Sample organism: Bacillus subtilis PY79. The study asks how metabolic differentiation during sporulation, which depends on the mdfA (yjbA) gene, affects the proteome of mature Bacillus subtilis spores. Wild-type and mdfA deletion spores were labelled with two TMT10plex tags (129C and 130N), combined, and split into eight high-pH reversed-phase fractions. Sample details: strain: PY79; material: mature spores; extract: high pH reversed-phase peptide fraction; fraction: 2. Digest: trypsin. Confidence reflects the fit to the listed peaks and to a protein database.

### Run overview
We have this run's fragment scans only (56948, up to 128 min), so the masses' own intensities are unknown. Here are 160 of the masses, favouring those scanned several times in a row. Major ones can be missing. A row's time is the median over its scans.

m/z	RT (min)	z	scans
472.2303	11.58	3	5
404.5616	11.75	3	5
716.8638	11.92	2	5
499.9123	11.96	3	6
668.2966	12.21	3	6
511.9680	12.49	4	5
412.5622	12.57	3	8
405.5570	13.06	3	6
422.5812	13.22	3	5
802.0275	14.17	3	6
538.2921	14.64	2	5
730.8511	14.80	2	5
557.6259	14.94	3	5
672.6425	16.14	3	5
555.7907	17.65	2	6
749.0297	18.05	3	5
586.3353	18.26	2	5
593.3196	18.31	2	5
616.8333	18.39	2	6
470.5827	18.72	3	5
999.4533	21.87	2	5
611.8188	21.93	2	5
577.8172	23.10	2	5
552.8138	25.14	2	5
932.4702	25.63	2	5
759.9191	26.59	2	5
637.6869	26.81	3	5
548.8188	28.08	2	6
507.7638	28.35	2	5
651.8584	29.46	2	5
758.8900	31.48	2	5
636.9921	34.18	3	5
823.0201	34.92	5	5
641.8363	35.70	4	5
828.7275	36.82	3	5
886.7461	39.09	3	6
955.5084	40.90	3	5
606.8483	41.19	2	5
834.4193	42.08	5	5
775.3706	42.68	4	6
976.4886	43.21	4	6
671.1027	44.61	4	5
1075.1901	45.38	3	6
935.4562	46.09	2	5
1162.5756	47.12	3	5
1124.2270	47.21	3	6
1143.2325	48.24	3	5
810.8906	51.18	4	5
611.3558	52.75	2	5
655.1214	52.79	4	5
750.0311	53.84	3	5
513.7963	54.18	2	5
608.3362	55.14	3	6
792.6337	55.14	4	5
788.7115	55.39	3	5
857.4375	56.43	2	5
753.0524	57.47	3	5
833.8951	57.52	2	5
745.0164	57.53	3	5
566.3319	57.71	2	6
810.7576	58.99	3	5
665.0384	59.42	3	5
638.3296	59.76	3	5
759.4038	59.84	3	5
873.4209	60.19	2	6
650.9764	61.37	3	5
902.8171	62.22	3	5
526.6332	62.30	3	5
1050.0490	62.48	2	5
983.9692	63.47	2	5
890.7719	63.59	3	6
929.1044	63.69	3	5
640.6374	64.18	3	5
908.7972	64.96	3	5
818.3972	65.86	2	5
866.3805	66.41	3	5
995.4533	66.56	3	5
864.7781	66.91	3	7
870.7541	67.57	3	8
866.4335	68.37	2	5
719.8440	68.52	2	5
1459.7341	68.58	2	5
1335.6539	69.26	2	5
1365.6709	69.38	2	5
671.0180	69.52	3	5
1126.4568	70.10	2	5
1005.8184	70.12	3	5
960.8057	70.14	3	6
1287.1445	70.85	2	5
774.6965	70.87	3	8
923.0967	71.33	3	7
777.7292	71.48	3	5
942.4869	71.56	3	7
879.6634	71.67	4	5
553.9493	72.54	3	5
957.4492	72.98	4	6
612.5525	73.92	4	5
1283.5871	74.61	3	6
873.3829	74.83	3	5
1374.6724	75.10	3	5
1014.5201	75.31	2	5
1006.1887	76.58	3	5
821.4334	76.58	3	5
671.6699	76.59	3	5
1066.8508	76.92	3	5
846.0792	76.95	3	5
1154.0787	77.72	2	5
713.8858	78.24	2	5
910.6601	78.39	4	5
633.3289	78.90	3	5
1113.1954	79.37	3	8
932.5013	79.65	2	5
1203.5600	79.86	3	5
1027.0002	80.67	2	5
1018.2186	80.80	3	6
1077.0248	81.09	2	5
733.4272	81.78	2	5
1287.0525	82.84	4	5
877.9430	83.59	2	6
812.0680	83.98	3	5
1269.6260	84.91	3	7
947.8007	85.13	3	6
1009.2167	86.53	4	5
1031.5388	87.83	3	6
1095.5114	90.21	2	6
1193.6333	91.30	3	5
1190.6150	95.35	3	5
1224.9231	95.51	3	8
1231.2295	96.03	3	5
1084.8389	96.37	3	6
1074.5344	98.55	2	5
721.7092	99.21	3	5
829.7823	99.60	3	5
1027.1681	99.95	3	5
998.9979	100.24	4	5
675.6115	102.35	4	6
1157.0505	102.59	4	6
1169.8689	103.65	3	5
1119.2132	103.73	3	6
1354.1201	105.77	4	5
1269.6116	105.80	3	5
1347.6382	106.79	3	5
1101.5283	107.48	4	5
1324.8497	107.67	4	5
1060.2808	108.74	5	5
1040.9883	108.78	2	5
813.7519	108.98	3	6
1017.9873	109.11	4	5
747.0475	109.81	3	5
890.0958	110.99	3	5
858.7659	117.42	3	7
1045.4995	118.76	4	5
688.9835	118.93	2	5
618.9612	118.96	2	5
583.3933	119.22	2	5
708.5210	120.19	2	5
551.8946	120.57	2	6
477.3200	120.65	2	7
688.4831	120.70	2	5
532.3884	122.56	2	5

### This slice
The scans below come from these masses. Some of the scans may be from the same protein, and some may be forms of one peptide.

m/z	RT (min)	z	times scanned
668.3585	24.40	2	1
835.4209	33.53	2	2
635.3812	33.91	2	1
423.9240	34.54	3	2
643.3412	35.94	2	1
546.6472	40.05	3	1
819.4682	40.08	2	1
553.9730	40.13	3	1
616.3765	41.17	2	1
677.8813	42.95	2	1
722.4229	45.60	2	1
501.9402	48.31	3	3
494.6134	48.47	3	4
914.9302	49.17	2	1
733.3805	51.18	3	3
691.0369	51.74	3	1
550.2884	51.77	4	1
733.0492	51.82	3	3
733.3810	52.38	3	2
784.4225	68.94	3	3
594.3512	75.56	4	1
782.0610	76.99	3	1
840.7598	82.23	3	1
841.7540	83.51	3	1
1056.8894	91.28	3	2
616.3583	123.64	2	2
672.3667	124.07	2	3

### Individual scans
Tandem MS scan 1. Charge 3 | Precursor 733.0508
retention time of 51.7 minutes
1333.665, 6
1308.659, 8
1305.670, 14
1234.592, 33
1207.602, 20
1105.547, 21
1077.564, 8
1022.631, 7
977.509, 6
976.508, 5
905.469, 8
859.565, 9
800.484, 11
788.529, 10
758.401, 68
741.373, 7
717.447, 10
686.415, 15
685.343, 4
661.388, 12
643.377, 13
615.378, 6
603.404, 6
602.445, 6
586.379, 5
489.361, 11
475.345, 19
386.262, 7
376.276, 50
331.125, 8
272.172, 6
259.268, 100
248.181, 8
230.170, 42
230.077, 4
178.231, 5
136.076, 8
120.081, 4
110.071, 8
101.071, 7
Matched peaks: [(101.071, "immonium Q"), (120.081, "immonium F"), (230.170, "cleaved tag"), (376.276, "y1"), (475.345, "y2"), (586.379, "y3-NH3"), (603.404, "y3"), (615.378, "a3"), (643.377, "b3"), (717.447, "y4"), (741.373, "b4-NH3"), (758.401, "b4"), (800.484, "y5-CH4SO"), (905.469, "b5"), (976.508, "b6"), (977.509, "b6 iso1"), (1105.547, "b7"), (1234.592, "b8"), (1305.670, "a9"), (1333.665, "b9")]
Peptide: [+229.1629]-RQEN[+0.9840]FAEEVM[+15.9949]NQVK[+229.1629]
Certainty: 98%
Could also be: none close

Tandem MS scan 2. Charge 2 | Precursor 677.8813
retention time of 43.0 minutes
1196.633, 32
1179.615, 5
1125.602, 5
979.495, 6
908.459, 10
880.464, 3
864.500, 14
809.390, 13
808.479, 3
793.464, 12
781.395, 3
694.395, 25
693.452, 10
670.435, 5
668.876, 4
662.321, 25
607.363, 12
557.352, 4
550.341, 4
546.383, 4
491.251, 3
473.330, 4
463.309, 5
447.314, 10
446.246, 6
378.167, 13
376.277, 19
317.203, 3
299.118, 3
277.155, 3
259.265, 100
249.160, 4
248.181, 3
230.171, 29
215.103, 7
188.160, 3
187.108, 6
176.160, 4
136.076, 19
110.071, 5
Matched peaks: [(230.171, "cleaved tag"), (317.203, "b1"), (376.277, "y1"), (446.246, "b2"), (447.314, "y2"), (546.383, "y3"), (662.321, "b4"), (668.876, "p-H2O++"), (693.452, "y4"), (781.395, "a5"), (808.479, "y5"), (809.390, "b5"), (880.464, "a6"), (908.459, "b6"), (979.495, "b7")]
Peptide: [+229.1629]-SETDFVAK[+229.1629]
Certainty: 99%
Could also be: none close

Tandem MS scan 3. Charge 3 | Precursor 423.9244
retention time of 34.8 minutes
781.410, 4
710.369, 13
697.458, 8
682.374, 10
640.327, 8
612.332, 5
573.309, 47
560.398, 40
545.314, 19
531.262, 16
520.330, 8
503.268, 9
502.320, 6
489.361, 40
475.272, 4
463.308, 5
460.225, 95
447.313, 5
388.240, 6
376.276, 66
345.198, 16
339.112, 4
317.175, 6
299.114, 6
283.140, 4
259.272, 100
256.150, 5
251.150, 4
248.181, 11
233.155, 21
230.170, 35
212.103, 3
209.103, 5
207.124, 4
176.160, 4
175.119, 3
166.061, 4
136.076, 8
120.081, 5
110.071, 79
Matched peaks: [(110.071, "immonium H"), (230.170, "cleaved tag"), (345.198, "b1"), (376.276, "y1"), (388.240, "a2"), (489.361, "y2"), (503.268, "a3"), (531.262, "b3"), (781.410, "b5")]
Peptide: [+229.1629]-DADHIIK[+229.1629]
Certainty: 95%
Could also be: none close

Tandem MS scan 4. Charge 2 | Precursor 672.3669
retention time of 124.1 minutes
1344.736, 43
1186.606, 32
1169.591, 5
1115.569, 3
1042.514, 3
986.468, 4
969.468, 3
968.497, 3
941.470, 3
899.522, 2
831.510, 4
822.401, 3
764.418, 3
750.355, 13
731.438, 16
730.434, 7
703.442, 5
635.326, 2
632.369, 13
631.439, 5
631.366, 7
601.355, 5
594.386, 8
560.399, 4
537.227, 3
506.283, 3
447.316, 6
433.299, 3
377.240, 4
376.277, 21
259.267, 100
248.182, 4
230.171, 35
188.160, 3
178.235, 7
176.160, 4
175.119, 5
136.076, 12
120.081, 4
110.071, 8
Matched peaks: [(120.081, "immonium F"), (230.171, "cleaved tag"), (376.277, "y1"), (377.240, "b1"), (506.283, "b2"), (594.386, "y3"), (635.326, "b3"), (750.355, "b4")]
Peptide: [+229.1629]-FEEDAFK[+229.1629]
Certainty: 90%
Could also be: none close

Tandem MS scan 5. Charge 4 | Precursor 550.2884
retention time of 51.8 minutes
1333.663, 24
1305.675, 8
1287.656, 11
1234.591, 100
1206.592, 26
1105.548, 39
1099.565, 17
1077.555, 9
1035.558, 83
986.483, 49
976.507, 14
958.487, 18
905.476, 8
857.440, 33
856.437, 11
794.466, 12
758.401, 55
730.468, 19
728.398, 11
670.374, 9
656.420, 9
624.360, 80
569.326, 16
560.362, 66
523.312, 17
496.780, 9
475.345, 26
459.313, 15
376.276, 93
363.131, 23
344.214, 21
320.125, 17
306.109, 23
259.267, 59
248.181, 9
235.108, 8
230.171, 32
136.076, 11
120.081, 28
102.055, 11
Matched peaks: [(102.055, "immonium E"), (120.081, "immonium F"), (230.171, "cleaved tag"), (376.276, "y1"), (475.345, "y2"), (758.401, "b4"), (905.476, "b5"), (958.487, "b6-H2O"), (976.507, "b6"), (1077.555, "a7"), (1105.548, "b7"), (1206.592, "a8"), (1234.591, "b8"), (1305.675, "a9"), (1333.663, "b9")]
Peptide: [+229.1629]-RQEN[+0.9840]FAEEVM[+15.9949]NQVK[+229.1629] at M+1
Certainty: 85%
Could also be: none close

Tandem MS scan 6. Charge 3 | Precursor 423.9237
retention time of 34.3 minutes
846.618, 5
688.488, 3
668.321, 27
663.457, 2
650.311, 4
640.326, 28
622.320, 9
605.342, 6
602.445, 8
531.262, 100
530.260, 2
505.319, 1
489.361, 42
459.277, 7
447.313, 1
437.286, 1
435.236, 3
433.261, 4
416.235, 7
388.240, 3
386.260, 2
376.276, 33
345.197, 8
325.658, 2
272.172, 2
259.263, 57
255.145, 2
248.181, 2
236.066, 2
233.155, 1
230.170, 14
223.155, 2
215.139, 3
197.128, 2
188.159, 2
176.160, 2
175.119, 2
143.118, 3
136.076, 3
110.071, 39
Same precursor as scan 3. The peaks in common include that scan's b1, b3, y1 and y2.
Matched peaks: [(110.071, "immonium H"), (230.170, "cleaved tag"), (325.658, "b4-H2O++"), (345.197, "b1"), (376.276, "y1"), (388.240, "a2"), (416.235, "b2"), (489.361, "y2"), (531.262, "b3"), (602.445, "y3"), (640.326, "a4"), (650.311, "b4-H2O"), (668.321, "b4")]
Peptide: [+229.1629]-DADHIIK[+229.1629]
Certainty: 99%
Could also be: none close

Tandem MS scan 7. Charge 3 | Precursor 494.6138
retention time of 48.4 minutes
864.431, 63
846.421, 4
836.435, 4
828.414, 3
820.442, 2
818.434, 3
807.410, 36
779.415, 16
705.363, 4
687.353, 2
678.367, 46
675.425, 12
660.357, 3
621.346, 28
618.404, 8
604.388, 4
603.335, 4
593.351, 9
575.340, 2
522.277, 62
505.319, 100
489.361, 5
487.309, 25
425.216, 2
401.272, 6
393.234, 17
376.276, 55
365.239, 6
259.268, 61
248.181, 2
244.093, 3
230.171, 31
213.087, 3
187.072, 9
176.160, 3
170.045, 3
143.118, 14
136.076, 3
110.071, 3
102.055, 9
Matched peaks: [(102.055, "immonium E"), (136.076, "immonium Y"), (187.072, "internal GE"), (230.171, "cleaved tag"), (244.093, "internal GEG"), (365.239, "a1"), (376.276, "y1"), (393.234, "b1"), (487.309, "y2-H2O"), (505.319, "y2"), (522.277, "b2"), (593.351, "a3"), (603.335, "b3-H2O"), (618.404, "y3"), (621.346, "b3"), (660.357, "b4-H2O"), (675.425, "y4"), (678.367, "b4"), (779.415, "a5"), (807.410, "b5"), (836.435, "a6"), (846.421, "b6-H2O"), (864.431, "b6")]
Peptide: [+229.1629]-YEVGEGIEK[+229.1629]
Certainty: 99%
Could also be: none close

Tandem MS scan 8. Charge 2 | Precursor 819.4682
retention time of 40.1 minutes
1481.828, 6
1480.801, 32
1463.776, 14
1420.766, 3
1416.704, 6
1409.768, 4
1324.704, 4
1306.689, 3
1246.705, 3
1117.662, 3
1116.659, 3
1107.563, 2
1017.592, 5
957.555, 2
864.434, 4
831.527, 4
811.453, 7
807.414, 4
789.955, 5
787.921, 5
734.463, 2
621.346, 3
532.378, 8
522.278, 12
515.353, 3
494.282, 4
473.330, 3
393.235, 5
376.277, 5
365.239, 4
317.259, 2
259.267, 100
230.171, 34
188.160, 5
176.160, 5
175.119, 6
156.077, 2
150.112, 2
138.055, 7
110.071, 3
Relative to scan 7, this peptide measures about 156.10 Da heavier. Recurring here: scan 7's b1, b2, b3, b5 and b6. Shifted by that mass: that scan's y1 to 532.378 (y2 here), y4 to 831.527 (y5 here).
Matched peaks: [(175.119, "y1"), (230.171, "cleaved tag"), (365.239, "a1"), (393.235, "b1"), (494.282, "a2"), (515.353, "y2-NH3"), (522.278, "b2"), (532.378, "y2"), (621.346, "b3"), (807.414, "b5"), (831.527, "y5"), (864.434, "b6"), (1017.592, "y7"), (1116.659, "y8"), (1117.662, "y8 iso1")]
Peptide: [+229.1629]-YEVGEGIEK[+229.1629]R
Certainty: 99%
Could also be: none close

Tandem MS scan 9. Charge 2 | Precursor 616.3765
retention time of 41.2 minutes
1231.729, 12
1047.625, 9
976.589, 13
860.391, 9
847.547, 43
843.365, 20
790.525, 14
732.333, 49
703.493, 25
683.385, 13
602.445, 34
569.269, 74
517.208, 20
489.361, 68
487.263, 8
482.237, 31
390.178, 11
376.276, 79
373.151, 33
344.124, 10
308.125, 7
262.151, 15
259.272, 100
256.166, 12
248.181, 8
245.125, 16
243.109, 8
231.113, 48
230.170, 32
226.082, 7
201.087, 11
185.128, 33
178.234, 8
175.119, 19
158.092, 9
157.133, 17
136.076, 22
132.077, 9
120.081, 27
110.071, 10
Matched peaks: [(157.133, "a2"), (185.128, "b2"), (230.170, "cleaved tag"), (256.166, "b3"), (376.276, "y1"), (489.361, "y2"), (602.445, "y3"), (703.493, "y4"), (790.525, "y5"), (847.547, "y6"), (976.589, "y7"), (1047.625, "y8")]
Peptide: IAAEGSTLIK[+229.1629]
Certainty: 99%
Could also be: none close

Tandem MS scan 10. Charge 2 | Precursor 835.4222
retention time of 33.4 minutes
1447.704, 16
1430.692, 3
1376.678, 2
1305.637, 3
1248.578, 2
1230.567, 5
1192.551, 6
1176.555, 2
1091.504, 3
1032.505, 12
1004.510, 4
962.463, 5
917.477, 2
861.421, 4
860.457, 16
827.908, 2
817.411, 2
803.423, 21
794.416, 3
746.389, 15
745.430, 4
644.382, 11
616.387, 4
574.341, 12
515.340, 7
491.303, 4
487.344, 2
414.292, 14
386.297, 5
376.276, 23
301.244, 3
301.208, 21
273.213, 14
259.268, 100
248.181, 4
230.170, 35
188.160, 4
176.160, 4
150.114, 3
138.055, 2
Matched peaks: [(230.170, "cleaved tag"), (273.213, "a1"), (301.208, "b1"), (376.276, "y1"), (386.297, "a2"), (414.292, "b2"), (487.344, "a3"), (491.303, "y2"), (515.340, "b3"), (574.341, "y3-CH4SO"), (616.387, "a4"), (644.382, "b4"), (745.430, "b5"), (746.389, "y5-CH4SO"), (803.423, "p-CH4SO++"), (860.457, "b6"), (861.421, "y6-CH4SO"), (917.477, "b7"), (962.463, "y7-CH4SO"), (1004.510, "a8"), (1032.505, "b8"), (1091.504, "y8-CH4SO"), (1192.551, "y9-CH4SO"), (1230.567, "b10-CH4SO"), (1305.637, "y10-CH4SO")]
Peptide: [+229.1629]-ALTETDGDM[+15.9949]DK[+229.1629]
Certainty: 99%
Could also be: none close

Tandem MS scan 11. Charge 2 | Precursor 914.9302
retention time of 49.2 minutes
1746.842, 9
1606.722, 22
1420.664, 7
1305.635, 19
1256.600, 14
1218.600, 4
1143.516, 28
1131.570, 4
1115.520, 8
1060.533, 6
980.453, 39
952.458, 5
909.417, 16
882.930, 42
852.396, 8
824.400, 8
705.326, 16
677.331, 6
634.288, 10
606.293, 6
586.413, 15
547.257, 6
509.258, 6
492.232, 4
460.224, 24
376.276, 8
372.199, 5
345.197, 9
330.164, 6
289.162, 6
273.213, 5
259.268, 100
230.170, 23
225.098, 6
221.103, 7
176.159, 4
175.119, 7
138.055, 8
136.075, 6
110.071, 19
Matched peaks: [(110.071, "immonium H"), (136.075, "immonium Y"), (175.119, "y1"), (230.170, "cleaved tag"), (289.162, "y3"), (345.197, "b1"), (372.199, "y4-CH4SO"), (460.224, "b2"), (509.258, "y5-CH4SO"), (547.257, "b3"), (606.293, "a4"), (634.288, "b4"), (677.331, "a5"), (705.326, "b5"), (824.400, "a6"), (852.396, "b6"), (882.930, "p-CH4SO++"), (909.417, "b7"), (952.458, "a8"), (980.453, "b8"), (1060.533, "y10-CH4SO"), (1115.520, "a9"), (1131.570, "y11-CH4SO"), (1143.516, "b9"), (1218.600, "y12-CH4SO"), (1256.600, "b10"), (1305.635, "y13-CH4SO"), (1420.664, "y14-CH4SO")]
Peptide: [+229.1629]-DDSSAFGAYLHM[+15.9949]GGR
Certainty: 99%
Could also be: none close

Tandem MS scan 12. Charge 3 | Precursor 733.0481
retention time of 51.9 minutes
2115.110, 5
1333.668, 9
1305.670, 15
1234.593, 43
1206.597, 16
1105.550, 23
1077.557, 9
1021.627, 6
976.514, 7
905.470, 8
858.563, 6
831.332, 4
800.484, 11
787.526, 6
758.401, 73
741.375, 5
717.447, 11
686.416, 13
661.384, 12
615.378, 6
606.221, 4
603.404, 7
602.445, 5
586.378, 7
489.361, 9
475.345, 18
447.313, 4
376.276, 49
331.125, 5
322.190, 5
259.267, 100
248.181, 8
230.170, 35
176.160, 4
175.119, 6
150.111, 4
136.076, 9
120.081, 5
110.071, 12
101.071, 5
The same precursor as scan 1 and at about the same time. Shared peaks include scan 1's b6, b7, b8, b9, y1, y2, y3 and y4.
Matched peaks: [(101.071, "immonium Q"), (120.081, "immonium F"), (230.170, "cleaved tag"), (322.190, "b3++"), (376.276, "y1"), (475.345, "y2"), (586.378, "y3-NH3"), (603.404, "y3"), (615.378, "a3"), (717.447, "y4"), (741.375, "b4-NH3"), (758.401, "b4"), (800.484, "y5-CH4SO"), (905.470, "b5"), (976.514, "b6"), (1077.557, "a7"), (1105.550, "b7"), (1206.597, "a8"), (1234.593, "b8"), (1305.670, "a9"), (1333.668, "b9")]
Peptide: [+229.1629]-RQEN[+0.9840]FAEEVM[+15.9949]NQVK[+229.1629]
Certainty: 98%
Could also be: none close

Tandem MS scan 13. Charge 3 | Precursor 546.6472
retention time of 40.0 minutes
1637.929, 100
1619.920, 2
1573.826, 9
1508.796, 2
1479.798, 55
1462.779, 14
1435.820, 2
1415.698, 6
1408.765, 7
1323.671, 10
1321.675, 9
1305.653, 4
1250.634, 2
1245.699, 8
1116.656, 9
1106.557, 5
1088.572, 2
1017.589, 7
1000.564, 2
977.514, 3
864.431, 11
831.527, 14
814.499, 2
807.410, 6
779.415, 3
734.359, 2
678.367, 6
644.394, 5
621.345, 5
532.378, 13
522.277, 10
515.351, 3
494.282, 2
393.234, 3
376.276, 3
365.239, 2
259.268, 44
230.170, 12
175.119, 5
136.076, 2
The same neutral mass as scan 8, at another charge and at about the same time. Shared peaks include that scan's b3, b5, b6, y1, y2, y5, y7 and y8.
Matched peaks: [(136.076, "immonium Y"), (175.119, "y1"), (230.170, "cleaved tag"), (365.239, "a1"), (393.234, "b1"), (494.282, "a2"), (515.351, "y2-NH3"), (522.277, "b2"), (532.378, "y2"), (621.345, "b3"), (644.394, "y3-NH3"), (678.367, "b4"), (779.415, "a5"), (807.410, "b5"), (814.499, "y5-NH3"), (831.527, "y5"), (864.431, "b6"), (977.514, "b7"), (1000.564, "y7-NH3"), (1017.589, "y7"), (1106.557, "b8"), (1116.656, "y8"), (1245.699, "y9"), (1637.929, "p")]
Peptide: [+229.1629]-YEVGEGIEK[+229.1629]R
Certainty: 99%
Could also be: none close

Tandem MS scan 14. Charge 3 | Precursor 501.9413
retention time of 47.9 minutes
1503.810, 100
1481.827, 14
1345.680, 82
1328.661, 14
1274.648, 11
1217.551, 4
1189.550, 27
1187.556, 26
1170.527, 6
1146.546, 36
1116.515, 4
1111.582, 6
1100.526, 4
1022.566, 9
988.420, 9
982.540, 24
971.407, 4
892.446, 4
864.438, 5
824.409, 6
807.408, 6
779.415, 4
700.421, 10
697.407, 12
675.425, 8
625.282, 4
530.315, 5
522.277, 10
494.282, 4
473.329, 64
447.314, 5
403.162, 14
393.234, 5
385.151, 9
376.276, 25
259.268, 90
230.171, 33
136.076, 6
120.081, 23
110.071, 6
Matched peaks: none made
Peptide: unknown

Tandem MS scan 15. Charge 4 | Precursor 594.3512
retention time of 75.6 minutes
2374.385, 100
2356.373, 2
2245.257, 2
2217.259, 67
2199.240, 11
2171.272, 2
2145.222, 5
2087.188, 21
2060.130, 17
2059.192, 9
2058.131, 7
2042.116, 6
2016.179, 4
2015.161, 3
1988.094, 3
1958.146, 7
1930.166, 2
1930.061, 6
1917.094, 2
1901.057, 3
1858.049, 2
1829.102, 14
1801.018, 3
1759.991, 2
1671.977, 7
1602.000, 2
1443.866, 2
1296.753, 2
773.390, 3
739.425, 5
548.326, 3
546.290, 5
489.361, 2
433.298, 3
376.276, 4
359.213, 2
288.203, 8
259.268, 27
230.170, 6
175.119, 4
Matched peaks: [(175.119, "y1"), (230.170, "cleaved tag"), (288.203, "y2"), (359.213, "b1"), (546.290, "y4"), (773.390, "b5"), (1602.000, "y9"), (1829.102, "b10"), (1917.094, "y12"), (1958.146, "b11"), (2016.179, "y13"), (2059.192, "a12"), (2087.188, "b12"), (2374.385, "p")]
Peptide: [+229.1629]-EVGEEIK[+229.1629]K[+229.1629]LDEELR
Certainty: 99%
Could also be: none close

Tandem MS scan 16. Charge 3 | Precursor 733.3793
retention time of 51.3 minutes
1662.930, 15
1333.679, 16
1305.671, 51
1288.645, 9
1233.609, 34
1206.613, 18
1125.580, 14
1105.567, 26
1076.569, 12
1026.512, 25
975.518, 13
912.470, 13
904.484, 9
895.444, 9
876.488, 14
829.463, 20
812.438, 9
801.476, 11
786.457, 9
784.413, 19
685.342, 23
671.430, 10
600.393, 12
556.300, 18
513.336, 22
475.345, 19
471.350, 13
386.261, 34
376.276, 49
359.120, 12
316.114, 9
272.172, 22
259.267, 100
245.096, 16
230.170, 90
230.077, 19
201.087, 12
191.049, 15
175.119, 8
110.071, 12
Matched peaks: [(230.170, "cleaved tag"), (376.276, "y1"), (475.345, "y2"), (876.488, "a5"), (904.484, "b5"), (975.518, "b6"), (1233.609, "b8")]
Peptide: [+229.1629]-RQENFAEEVM[+15.9949]N[+0.9840]QVK[+229.1629] at M+1
Certainty: 30%
Could also be: [+229.1629]-RQENFAEEVM[+15.9949]N[+0.9840]Q[+0.9840]VK[+229.1629], probability 20%; [+229.1629]-RQENFAEEVM[+15.9949]NQ[+0.9840]VK[+229.1629] at M+1, probability 15%
Deamidation and a 13C precursor both add about 1 Da.

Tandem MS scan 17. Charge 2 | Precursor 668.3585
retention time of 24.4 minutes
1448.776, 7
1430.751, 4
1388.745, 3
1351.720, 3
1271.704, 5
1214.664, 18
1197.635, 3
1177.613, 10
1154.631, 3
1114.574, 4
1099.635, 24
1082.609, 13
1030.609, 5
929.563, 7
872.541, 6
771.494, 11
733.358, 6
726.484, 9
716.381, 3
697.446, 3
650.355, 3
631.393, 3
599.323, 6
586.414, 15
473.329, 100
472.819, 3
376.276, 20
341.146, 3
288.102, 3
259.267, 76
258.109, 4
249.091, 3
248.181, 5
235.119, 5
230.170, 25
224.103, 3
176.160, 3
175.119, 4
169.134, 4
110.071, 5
Matched peaks: [(230.170, "cleaved tag"), (288.102, "b3-H2O"), (376.276, "y1"), (473.329, "y2"), (586.414, "y3"), (697.446, "y4-NH3"), (771.494, "y5"), (872.541, "y6"), (929.563, "y7"), (1030.609, "y8")]
Peptide: ASM[+15.9949]TGTGQLPK[+229.1629]
Certainty: 99%
Could also be: none close

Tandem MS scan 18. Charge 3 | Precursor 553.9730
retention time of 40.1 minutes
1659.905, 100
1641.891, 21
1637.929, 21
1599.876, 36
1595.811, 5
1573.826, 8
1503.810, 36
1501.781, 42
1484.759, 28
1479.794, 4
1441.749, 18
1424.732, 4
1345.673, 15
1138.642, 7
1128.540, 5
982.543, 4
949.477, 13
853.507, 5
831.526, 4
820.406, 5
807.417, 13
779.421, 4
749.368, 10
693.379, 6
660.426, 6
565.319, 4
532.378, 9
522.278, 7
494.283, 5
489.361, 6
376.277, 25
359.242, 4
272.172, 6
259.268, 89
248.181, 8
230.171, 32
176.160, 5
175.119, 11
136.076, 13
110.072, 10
Matched peaks: [(136.076, "immonium Y"), (175.119, "y1"), (230.171, "cleaved tag"), (494.283, "a2"), (522.278, "b2"), (532.378, "y2"), (807.417, "b5"), (853.507, "y5"), (982.543, "y6"), (1128.540, "b8"), (1138.642, "y8"), (1659.905, "p")]
Peptide: [+229.1629]-YEVGEGIEK[+229.1629]R, carrying a sodium ion in place of a proton (+21.982 Da) at an undetermined site
Certainty: 40%
Could also be: none close

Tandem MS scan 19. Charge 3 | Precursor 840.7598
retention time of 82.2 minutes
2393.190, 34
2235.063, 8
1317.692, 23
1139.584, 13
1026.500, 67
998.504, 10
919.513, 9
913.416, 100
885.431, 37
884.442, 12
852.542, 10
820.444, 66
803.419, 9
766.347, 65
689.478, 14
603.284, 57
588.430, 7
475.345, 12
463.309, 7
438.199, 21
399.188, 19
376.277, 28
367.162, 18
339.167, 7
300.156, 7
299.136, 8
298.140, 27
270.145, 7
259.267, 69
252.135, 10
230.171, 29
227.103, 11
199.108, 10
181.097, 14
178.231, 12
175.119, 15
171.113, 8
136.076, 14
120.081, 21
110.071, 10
Matched peaks: [(110.071, "immonium H"), (120.081, "immonium F"), (136.076, "immonium Y"), (171.113, "internal PT-CO"), (175.119, "y1"), (181.097, "internal PT-H2O"), (199.108, "internal PT"), (230.171, "cleaved tag"), (252.135, "internal PTA-H2O"), (270.145, "internal PTA"), (300.156, "internal AEV"), (399.188, "internal PTAE"), (603.284, "b3"), (766.347, "b4"), (820.444, "y7-CH4SO"), (884.442, "y7"), (913.416, "b5"), (919.513, "y8-CH4SO"), (998.504, "a6"), (1026.500, "b6"), (1139.584, "b7"), (1317.692, "y12-CH4SO")]
Peptide: [+229.1629]-EEDYFLIPTAEVPITNM[+15.9949]HR
Certainty: 90%
Could also be: none close

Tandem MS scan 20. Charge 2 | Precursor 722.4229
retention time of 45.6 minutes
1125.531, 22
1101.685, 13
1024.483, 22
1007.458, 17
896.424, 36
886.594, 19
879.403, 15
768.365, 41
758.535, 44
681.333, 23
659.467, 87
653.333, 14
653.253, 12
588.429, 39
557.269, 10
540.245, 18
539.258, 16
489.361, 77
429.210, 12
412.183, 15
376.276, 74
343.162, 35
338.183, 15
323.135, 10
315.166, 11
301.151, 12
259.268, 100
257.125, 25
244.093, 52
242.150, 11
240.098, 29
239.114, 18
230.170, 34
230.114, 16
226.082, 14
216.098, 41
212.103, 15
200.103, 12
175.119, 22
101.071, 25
Matched peaks: [(101.071, "immonium Q"), (216.098, "a2"), (226.082, "b2-H2O"), (230.170, "cleaved tag"), (244.093, "b2"), (257.125, "internal QQ"), (315.166, "a3"), (343.162, "b3"), (376.276, "y1"), (412.183, "b4-H2O"), (489.361, "y2"), (540.245, "b5-H2O"), (588.429, "y3"), (659.467, "y4"), (758.535, "y5"), (886.594, "y6"), (1101.685, "y8")]
Peptide: NEVSQQVAVLK[+229.1629]
Certainty: 99%
Could also be: none close

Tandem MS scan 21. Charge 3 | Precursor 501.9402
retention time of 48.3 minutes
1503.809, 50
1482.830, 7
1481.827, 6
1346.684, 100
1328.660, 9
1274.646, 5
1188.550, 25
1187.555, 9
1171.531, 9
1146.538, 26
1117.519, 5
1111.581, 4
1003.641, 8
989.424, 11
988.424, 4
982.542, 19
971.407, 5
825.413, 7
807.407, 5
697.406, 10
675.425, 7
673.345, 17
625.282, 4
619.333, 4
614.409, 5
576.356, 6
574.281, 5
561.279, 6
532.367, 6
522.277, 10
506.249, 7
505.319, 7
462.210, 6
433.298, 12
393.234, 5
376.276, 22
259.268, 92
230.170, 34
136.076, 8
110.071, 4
Matched peaks: [(136.076, "immonium Y"), (230.170, "cleaved tag"), (376.276, "y1"), (393.234, "b1"), (505.319, "y2"), (522.277, "b2"), (675.425, "y4"), (982.542, "y7"), (1111.581, "y8"), (1503.809, "p")]
Peptide: [+229.1629]-YEVGEGIEK[+229.1629] and a sodium ion in place of a proton (+21.982 Da), position not fixed by the fragments
Certainty: 40%
Could also be: none close

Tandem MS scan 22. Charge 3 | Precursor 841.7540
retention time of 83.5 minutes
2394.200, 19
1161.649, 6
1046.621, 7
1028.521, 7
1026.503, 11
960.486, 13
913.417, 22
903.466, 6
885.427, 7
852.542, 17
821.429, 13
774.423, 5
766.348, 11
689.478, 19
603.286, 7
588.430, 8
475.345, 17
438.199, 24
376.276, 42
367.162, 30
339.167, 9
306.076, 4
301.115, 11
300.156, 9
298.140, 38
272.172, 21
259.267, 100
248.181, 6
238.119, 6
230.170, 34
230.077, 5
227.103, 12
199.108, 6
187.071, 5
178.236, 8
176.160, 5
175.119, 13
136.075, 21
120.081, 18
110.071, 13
Matched peaks: [(110.071, "immonium H"), (120.081, "immonium F"), (136.075, "immonium Y"), (175.119, "y1"), (230.170, "cleaved tag"), (603.286, "b3"), (766.348, "b4"), (821.429, "y7-CH4SO"), (885.427, "y7"), (913.417, "b5"), (1026.503, "b6")]
Peptide: [+229.1629]-EEDYFLIPTAEVPITN[+0.9840]M[+15.9949]HR at M+2
Certainty: 50%
Could also be: none close

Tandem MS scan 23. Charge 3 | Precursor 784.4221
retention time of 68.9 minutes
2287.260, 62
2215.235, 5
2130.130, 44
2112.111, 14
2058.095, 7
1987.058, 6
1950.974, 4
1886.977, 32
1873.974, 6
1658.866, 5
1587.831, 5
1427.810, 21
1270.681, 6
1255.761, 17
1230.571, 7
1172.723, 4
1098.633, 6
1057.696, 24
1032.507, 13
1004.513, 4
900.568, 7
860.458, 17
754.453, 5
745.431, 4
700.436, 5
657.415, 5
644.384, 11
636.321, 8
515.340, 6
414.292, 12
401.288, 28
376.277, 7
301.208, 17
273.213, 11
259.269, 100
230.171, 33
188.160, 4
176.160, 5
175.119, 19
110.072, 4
Relative to scan 10, the neutral mass is about 681.41 Da heavier. Recurring here: that scan's b1, b2, b3, b4, b5, b6 and b8. Shifted by that mass: scan 10's y1 to 1057.696 (y7 here), y2 to 1172.723 (y8 here).
Matched peaks: [(175.119, "y1"), (230.171, "cleaved tag"), (273.213, "a1"), (301.208, "b1"), (401.288, "y3"), (414.292, "b2"), (515.340, "b3"), (644.384, "b4"), (657.415, "internal DK[+229.1629]AI"), (700.436, "y6"), (745.431, "b5"), (860.458, "b6"), (1004.513, "a8"), (1032.507, "b8"), (1057.696, "y7"), (1172.723, "y8"), (1230.571, "b10-CH4SO"), (1255.761, "y9-CH4SO"), (1427.810, "y11-CH4SO"), (1587.831, "b11-CH4SO"), (1658.866, "b12-CH4SO"), (1873.974, "y15-CH4SO"), (1886.977, "b14-CH4SO"), (1950.974, "b14"), (1987.058, "y16-CH4SO")]
Peptide: [+229.1629]-ALTETDGDM[+15.9949]DK[+229.1629]AIDLLR
Certainty: 99%
Could also be: none close

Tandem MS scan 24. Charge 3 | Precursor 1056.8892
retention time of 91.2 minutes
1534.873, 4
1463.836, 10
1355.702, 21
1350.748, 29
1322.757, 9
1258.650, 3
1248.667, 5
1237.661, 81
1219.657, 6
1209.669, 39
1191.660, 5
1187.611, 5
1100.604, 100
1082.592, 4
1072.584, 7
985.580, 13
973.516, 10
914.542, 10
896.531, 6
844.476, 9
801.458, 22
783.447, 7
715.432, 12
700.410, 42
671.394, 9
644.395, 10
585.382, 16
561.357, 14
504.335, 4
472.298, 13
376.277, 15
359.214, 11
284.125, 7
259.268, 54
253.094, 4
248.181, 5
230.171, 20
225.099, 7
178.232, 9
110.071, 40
Matched peaks: [(110.071, "immonium H"), (225.099, "internal DH-CO"), (230.171, "cleaved tag"), (253.094, "internal DH"), (284.125, "internal PAD"), (359.214, "b1"), (376.277, "y1"), (472.298, "b2"), (504.335, "y2"), (561.357, "y3"), (585.382, "b3"), (644.395, "y4-CH4SO"), (700.410, "b4"), (715.432, "y5-CH4SO"), (783.447, "b5-H2O"), (801.458, "b5"), (844.476, "y6-CH4SO"), (896.531, "b6-H2O"), (914.542, "b6"), (973.516, "y7-CH4SO"), (985.580, "b7"), (1072.584, "y8-CH4SO"), (1082.592, "b8-H2O"), (1100.604, "b8"), (1187.611, "y9-CH4SO"), (1209.669, "a9"), (1219.657, "b9-H2O"), (1237.661, "b9"), (1258.650, "y10-CH4SO"), (1322.757, "a10"), (1350.748, "b10"), (1355.702, "y11-CH4SO"), (1463.836, "b11"), (1534.873, "b12")]
Peptide: [+229.1629]-ELLN[+0.9840]TLADHLLANTPADVEEAM[+15.9949]GQK[+229.1629]
Certainty: 98%
Could also be: none close

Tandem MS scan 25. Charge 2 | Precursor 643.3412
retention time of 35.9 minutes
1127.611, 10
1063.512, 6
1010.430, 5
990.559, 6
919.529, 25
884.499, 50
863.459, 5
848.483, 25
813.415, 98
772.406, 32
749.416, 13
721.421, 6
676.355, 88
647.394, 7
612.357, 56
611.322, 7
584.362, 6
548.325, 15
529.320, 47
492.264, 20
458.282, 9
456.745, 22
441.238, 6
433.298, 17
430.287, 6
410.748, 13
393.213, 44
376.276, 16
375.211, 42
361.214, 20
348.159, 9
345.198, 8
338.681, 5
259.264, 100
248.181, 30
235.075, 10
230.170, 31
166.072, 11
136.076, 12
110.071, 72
Matched peaks: [(110.071, "immonium H"), (230.170, "cleaved tag"), (345.198, "b1"), (430.287, "a2"), (456.745, "b6++"), (458.282, "b2"), (492.264, "b7++"), (529.320, "b3"), (612.357, "b4-CH4SO"), (676.355, "b4"), (749.416, "b5-CH4SO"), (813.415, "b5"), (848.483, "b6-CH4SO"), (990.559, "b8-CH4SO")]
Peptide: [+229.1629]-DIAM[+15.9949]HVAAVN
Certainty: 99%
Could also be: none close

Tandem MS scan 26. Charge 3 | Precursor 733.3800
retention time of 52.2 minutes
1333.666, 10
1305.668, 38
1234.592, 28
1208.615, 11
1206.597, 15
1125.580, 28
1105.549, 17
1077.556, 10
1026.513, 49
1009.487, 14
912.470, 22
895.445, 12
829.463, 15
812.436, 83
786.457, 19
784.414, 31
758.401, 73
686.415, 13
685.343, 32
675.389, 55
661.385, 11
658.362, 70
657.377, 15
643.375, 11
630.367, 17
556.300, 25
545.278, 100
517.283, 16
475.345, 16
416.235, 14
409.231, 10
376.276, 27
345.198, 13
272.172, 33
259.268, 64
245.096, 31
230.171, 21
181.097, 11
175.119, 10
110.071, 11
Matched peaks: [(230.171, "cleaved tag"), (376.276, "y1"), (475.345, "y2"), (643.375, "b3"), (758.401, "b4"), (1077.556, "a7"), (1105.549, "b7"), (1206.597, "a8"), (1234.592, "b8"), (1305.668, "a9"), (1333.666, "b9")]
Peptide: [+229.1629]-RQEN[+0.9840]FAEEVM[+15.9949]NQVK[+229.1629] at M+1
Certainty: 55%
Could also be: [+229.1629]-RQEN[+0.9840]FAEEVM[+15.9949]N[+0.9840]QVK[+229.1629], probability 20%; [+229.1629]-RQEN[+0.9840]FAEEVM[+15.9949]NQ[+0.9840]VK[+229.1629], probability 10%

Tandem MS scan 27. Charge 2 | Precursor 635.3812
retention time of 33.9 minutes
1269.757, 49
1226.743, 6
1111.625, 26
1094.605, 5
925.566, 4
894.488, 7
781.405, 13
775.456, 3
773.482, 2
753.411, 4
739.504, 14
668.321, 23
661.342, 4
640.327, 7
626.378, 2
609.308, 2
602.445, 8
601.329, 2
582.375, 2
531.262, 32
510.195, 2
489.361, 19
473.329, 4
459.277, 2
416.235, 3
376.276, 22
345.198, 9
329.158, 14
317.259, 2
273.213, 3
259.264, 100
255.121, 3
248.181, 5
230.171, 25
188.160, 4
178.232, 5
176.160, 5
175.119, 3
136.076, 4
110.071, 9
Same neutral mass as scan 6, at another charge and at about the same time. Recurring here: scan 6's b1, b2, b3, b4, y1, y2 and y3.
Matched peaks: [(110.071, "immonium H"), (230.171, "cleaved tag"), (345.198, "b1"), (376.276, "y1"), (416.235, "b2"), (489.361, "y2"), (531.262, "b3"), (602.445, "y3"), (626.378, "p-H2O++"), (640.327, "a4"), (668.321, "b4"), (739.504, "y4"), (753.411, "a5"), (781.405, "b5"), (894.488, "b6"), (925.566, "y6"), (1269.757, "p")]
Peptide: [+229.1629]-DADHIIK[+229.1629]
Certainty: 99%
Could also be: none close

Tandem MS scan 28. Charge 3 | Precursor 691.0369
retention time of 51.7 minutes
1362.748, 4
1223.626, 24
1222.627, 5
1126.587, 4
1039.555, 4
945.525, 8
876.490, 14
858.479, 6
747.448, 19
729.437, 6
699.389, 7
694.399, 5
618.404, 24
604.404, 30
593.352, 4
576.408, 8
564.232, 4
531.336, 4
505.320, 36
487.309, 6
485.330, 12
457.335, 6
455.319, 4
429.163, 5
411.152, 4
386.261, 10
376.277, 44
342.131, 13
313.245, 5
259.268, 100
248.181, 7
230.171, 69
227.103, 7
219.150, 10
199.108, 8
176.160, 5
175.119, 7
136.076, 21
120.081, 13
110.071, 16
Matched peaks: [(120.081, "immonium F"), (136.076, "immonium Y"), (199.108, "internal PE-CO"), (219.150, "a2"), (227.103, "internal PE"), (230.171, "cleaved tag"), (342.131, "internal PED"), (376.277, "y1"), (429.163, "internal PEDS"), (455.319, "internal K[+229.1629]P"), (457.335, "internal VK[+229.1629]"), (487.309, "y2-H2O"), (505.320, "y2"), (576.408, "a3"), (604.404, "b3"), (618.404, "y3"), (699.389, "internal K[+229.1629]PED"), (729.437, "y4-H2O"), (747.448, "y4"), (858.479, "y5-H2O"), (876.490, "y5"), (945.525, "b6"), (1039.555, "y6"), (1126.587, "y7")]
Peptide: FVK[+229.1629]PEDSYEELEK[+229.1629]
Certainty: 99%
Could also be: none close

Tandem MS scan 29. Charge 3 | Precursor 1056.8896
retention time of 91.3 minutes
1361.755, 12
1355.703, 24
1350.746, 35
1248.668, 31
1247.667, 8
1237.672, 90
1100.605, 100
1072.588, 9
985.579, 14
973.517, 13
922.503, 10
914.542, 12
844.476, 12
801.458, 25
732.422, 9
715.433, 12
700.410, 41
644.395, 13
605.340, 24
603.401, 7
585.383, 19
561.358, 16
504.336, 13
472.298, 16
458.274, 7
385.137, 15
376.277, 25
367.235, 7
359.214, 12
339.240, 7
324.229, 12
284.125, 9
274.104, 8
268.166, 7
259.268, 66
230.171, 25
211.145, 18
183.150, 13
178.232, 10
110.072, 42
Same precursor as scan 24 and at about the same time. Shared peaks include that scan's b6, b7, b8, b9, b10, y1, y2 and y3.
Matched peaks: [(110.072, "immonium H"), (230.171, "cleaved tag"), (284.125, "internal PAD"), (359.214, "b1"), (376.277, "y1"), (472.298, "b2"), (504.336, "y2"), (561.358, "y3"), (585.383, "b3"), (644.395, "y4-CH4SO"), (700.410, "b4"), (715.433, "y5-CH4SO"), (732.422, "b11++"), (801.458, "b5"), (844.476, "y6-CH4SO"), (914.542, "b6"), (973.517, "y7-CH4SO"), (985.579, "b7"), (1072.588, "y8-CH4SO"), (1100.605, "b8"), (1237.672, "b9"), (1350.746, "b10"), (1355.703, "y11-CH4SO")]
Peptide: [+229.1629]-ELLN[+0.9840]TLADHLLANTPADVEEAM[+15.9949]GQK[+229.1629]
Certainty: 98%
Could also be: none close

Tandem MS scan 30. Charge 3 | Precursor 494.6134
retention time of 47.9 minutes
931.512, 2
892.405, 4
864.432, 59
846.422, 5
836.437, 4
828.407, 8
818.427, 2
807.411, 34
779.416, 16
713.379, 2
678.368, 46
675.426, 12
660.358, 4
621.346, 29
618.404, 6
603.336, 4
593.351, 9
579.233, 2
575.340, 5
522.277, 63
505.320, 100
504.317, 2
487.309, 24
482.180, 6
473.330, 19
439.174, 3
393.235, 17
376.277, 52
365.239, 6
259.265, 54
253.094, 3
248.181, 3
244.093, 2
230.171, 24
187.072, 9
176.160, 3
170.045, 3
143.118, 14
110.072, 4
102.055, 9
The same precursor as scan 7. The peaks in common include scan 7's b3, b4, b5, b6, y1, y2, y3 and y4.
Matched peaks: [(102.055, "immonium E"), (187.072, "internal GE"), (230.171, "cleaved tag"), (244.093, "internal GEG"), (365.239, "a1"), (376.277, "y1"), (393.235, "b1"), (487.309, "y2-H2O"), (505.320, "y2"), (522.277, "b2"), (593.351, "a3"), (603.336, "b3-H2O"), (618.404, "y3"), (621.346, "b3"), (660.358, "b4-H2O"), (675.426, "y4"), (678.368, "b4"), (779.416, "a5"), (807.411, "b5"), (836.437, "a6"), (846.422, "b6-H2O"), (864.432, "b6")]
Peptide: [+229.1629]-YEVGEGIEK[+229.1629]
Certainty: 99%
Could also be: none close

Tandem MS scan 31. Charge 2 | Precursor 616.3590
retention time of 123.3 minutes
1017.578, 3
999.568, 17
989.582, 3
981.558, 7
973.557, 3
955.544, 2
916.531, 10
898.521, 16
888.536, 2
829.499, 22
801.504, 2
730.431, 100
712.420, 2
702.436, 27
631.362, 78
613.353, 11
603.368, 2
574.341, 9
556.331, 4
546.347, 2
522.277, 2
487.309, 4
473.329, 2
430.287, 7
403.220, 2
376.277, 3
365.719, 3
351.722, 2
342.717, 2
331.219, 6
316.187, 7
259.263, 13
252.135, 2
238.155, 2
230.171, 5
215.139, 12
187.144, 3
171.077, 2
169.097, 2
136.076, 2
Matched peaks: none made
Peptide: unassigned

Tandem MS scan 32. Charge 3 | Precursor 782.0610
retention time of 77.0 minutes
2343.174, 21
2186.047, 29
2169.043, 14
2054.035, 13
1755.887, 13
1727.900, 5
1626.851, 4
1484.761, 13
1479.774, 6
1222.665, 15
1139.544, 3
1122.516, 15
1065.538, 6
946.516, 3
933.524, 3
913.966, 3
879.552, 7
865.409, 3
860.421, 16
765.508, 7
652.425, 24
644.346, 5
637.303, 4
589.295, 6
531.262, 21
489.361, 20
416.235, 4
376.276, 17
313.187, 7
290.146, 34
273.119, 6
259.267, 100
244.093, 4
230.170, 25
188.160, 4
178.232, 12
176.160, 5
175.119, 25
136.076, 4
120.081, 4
Matched peaks: [(120.081, "immonium F"), (175.119, "y1"), (230.170, "cleaved tag"), (273.119, "y2-NH3"), (290.146, "y2"), (416.235, "b2"), (531.262, "b3"), (589.295, "y5"), (644.346, "b4"), (860.421, "b6"), (865.409, "y7"), (913.966, "b12++"), (1122.516, "b8"), (1222.665, "y8"), (1479.774, "b9"), (1484.761, "y10"), (1626.851, "b10"), (1727.900, "a11"), (1755.887, "b11")]
Peptide: [+229.1629]-GEDLTDFDK[+229.1629]FEALDDR
Certainty: 99%
Could also be: none close

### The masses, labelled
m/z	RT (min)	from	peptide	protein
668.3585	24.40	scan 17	ASM[+15.9949]TGTGQLPK[+229.1629]	serS
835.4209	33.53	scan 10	[+229.1629]-ALTETDGDM[+15.9949]DK[+229.1629]	tsf
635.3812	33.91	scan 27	[+229.1629]-DADHIIK[+229.1629]	serS
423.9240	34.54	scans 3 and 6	[+229.1629]-DADHIIK[+229.1629]	serS
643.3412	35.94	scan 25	[+229.1629]-DIAM[+15.9949]HVAAVN	tsf
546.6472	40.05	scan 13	[+229.1629]-YEVGEGIEK[+229.1629]R	tsf
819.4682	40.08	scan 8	[+229.1629]-YEVGEGIEK[+229.1629]R	tsf
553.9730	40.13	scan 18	[+229.1629]-YEVGEGIEK[+229.1629]R with a sodium ion in place of a proton (+21.982 Da) (unlocalised) (only a guess)	tsf, if the peptide is right
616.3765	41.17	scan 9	IAAEGSTLIK[+229.1629]	tsf
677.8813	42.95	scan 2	[+229.1629]-SETDFVAK[+229.1629]	tsf
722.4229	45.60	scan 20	NEVSQQVAVLK[+229.1629]	serS
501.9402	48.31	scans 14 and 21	[+229.1629]-YEVGEGIEK[+229.1629] with a sodium ion in place of a proton (+21.982 Da); the site is not settled (only a guess)	tsf, if the peptide is right
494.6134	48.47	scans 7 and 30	[+229.1629]-YEVGEGIEK[+229.1629]	tsf
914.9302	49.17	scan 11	[+229.1629]-DDSSAFGAYLHM[+15.9949]GGR	tsf
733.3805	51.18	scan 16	[+229.1629]-RQENFAEEVM[+15.9949]N[+0.9840]QVK[+229.1629] at M+1 (only a guess)	tsf, if the peptide is right
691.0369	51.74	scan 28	FVK[+229.1629]PEDSYEELEK[+229.1629]	serS
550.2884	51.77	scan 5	[+229.1629]-RQEN[+0.9840]FAEEVM[+15.9949]NQVK[+229.1629] at M+1	tsf
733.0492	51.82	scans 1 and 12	[+229.1629]-RQEN[+0.9840]FAEEVM[+15.9949]NQVK[+229.1629]	tsf
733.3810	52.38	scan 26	[+229.1629]-RQEN[+0.9840]FAEEVM[+15.9949]NQVK[+229.1629] at M+1 (modification uncertain)	tsf
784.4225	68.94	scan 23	[+229.1629]-ALTETDGDM[+15.9949]DK[+229.1629]AIDLLR	tsf
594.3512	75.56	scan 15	[+229.1629]-EVGEEIK[+229.1629]K[+229.1629]LDEELR	serS
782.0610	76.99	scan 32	[+229.1629]-GEDLTDFDK[+229.1629]FEALDDR	serS
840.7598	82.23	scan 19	[+229.1629]-EEDYFLIPTAEVPITNM[+15.9949]HR	serS
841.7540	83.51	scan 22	[+229.1629]-EEDYFLIPTAEVPITN[+0.9840]M[+15.9949]HR at M+2 (only a guess)	serS, if the peptide is right
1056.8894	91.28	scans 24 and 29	[+229.1629]-ELLN[+0.9840]TLADHLLANTPADVEEAM[+15.9949]GQK[+229.1629]	tsf
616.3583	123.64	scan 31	unknown	-
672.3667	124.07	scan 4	[+229.1629]-FEEDAFK[+229.1629]	serS

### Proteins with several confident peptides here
- Scans 1, 2, 5, 7, 8, 9, 10, 11, 12, 13, 23, 24, 25, 26, 29 and 30: 10 peptides of Elongation factor Ts (tsf, P80700). These scans cover residues 25-41, 55-64, 77-84, 90-114, 147-161, 179-188 and 270-292 of its 293 residues. Scans 16, 18 and 21 may belong here too.
- Scans 3, 4, 6, 15, 17, 19, 20, 27, 28 and 32: 8 peptides of Serine--tRNA ligase (serS, P37464). These scans cover residues 22-37, 53-63, 68-74, 78-91, 203-220, 223-241 and 289-301 of its 425 residues. Scan 22 may belong here too.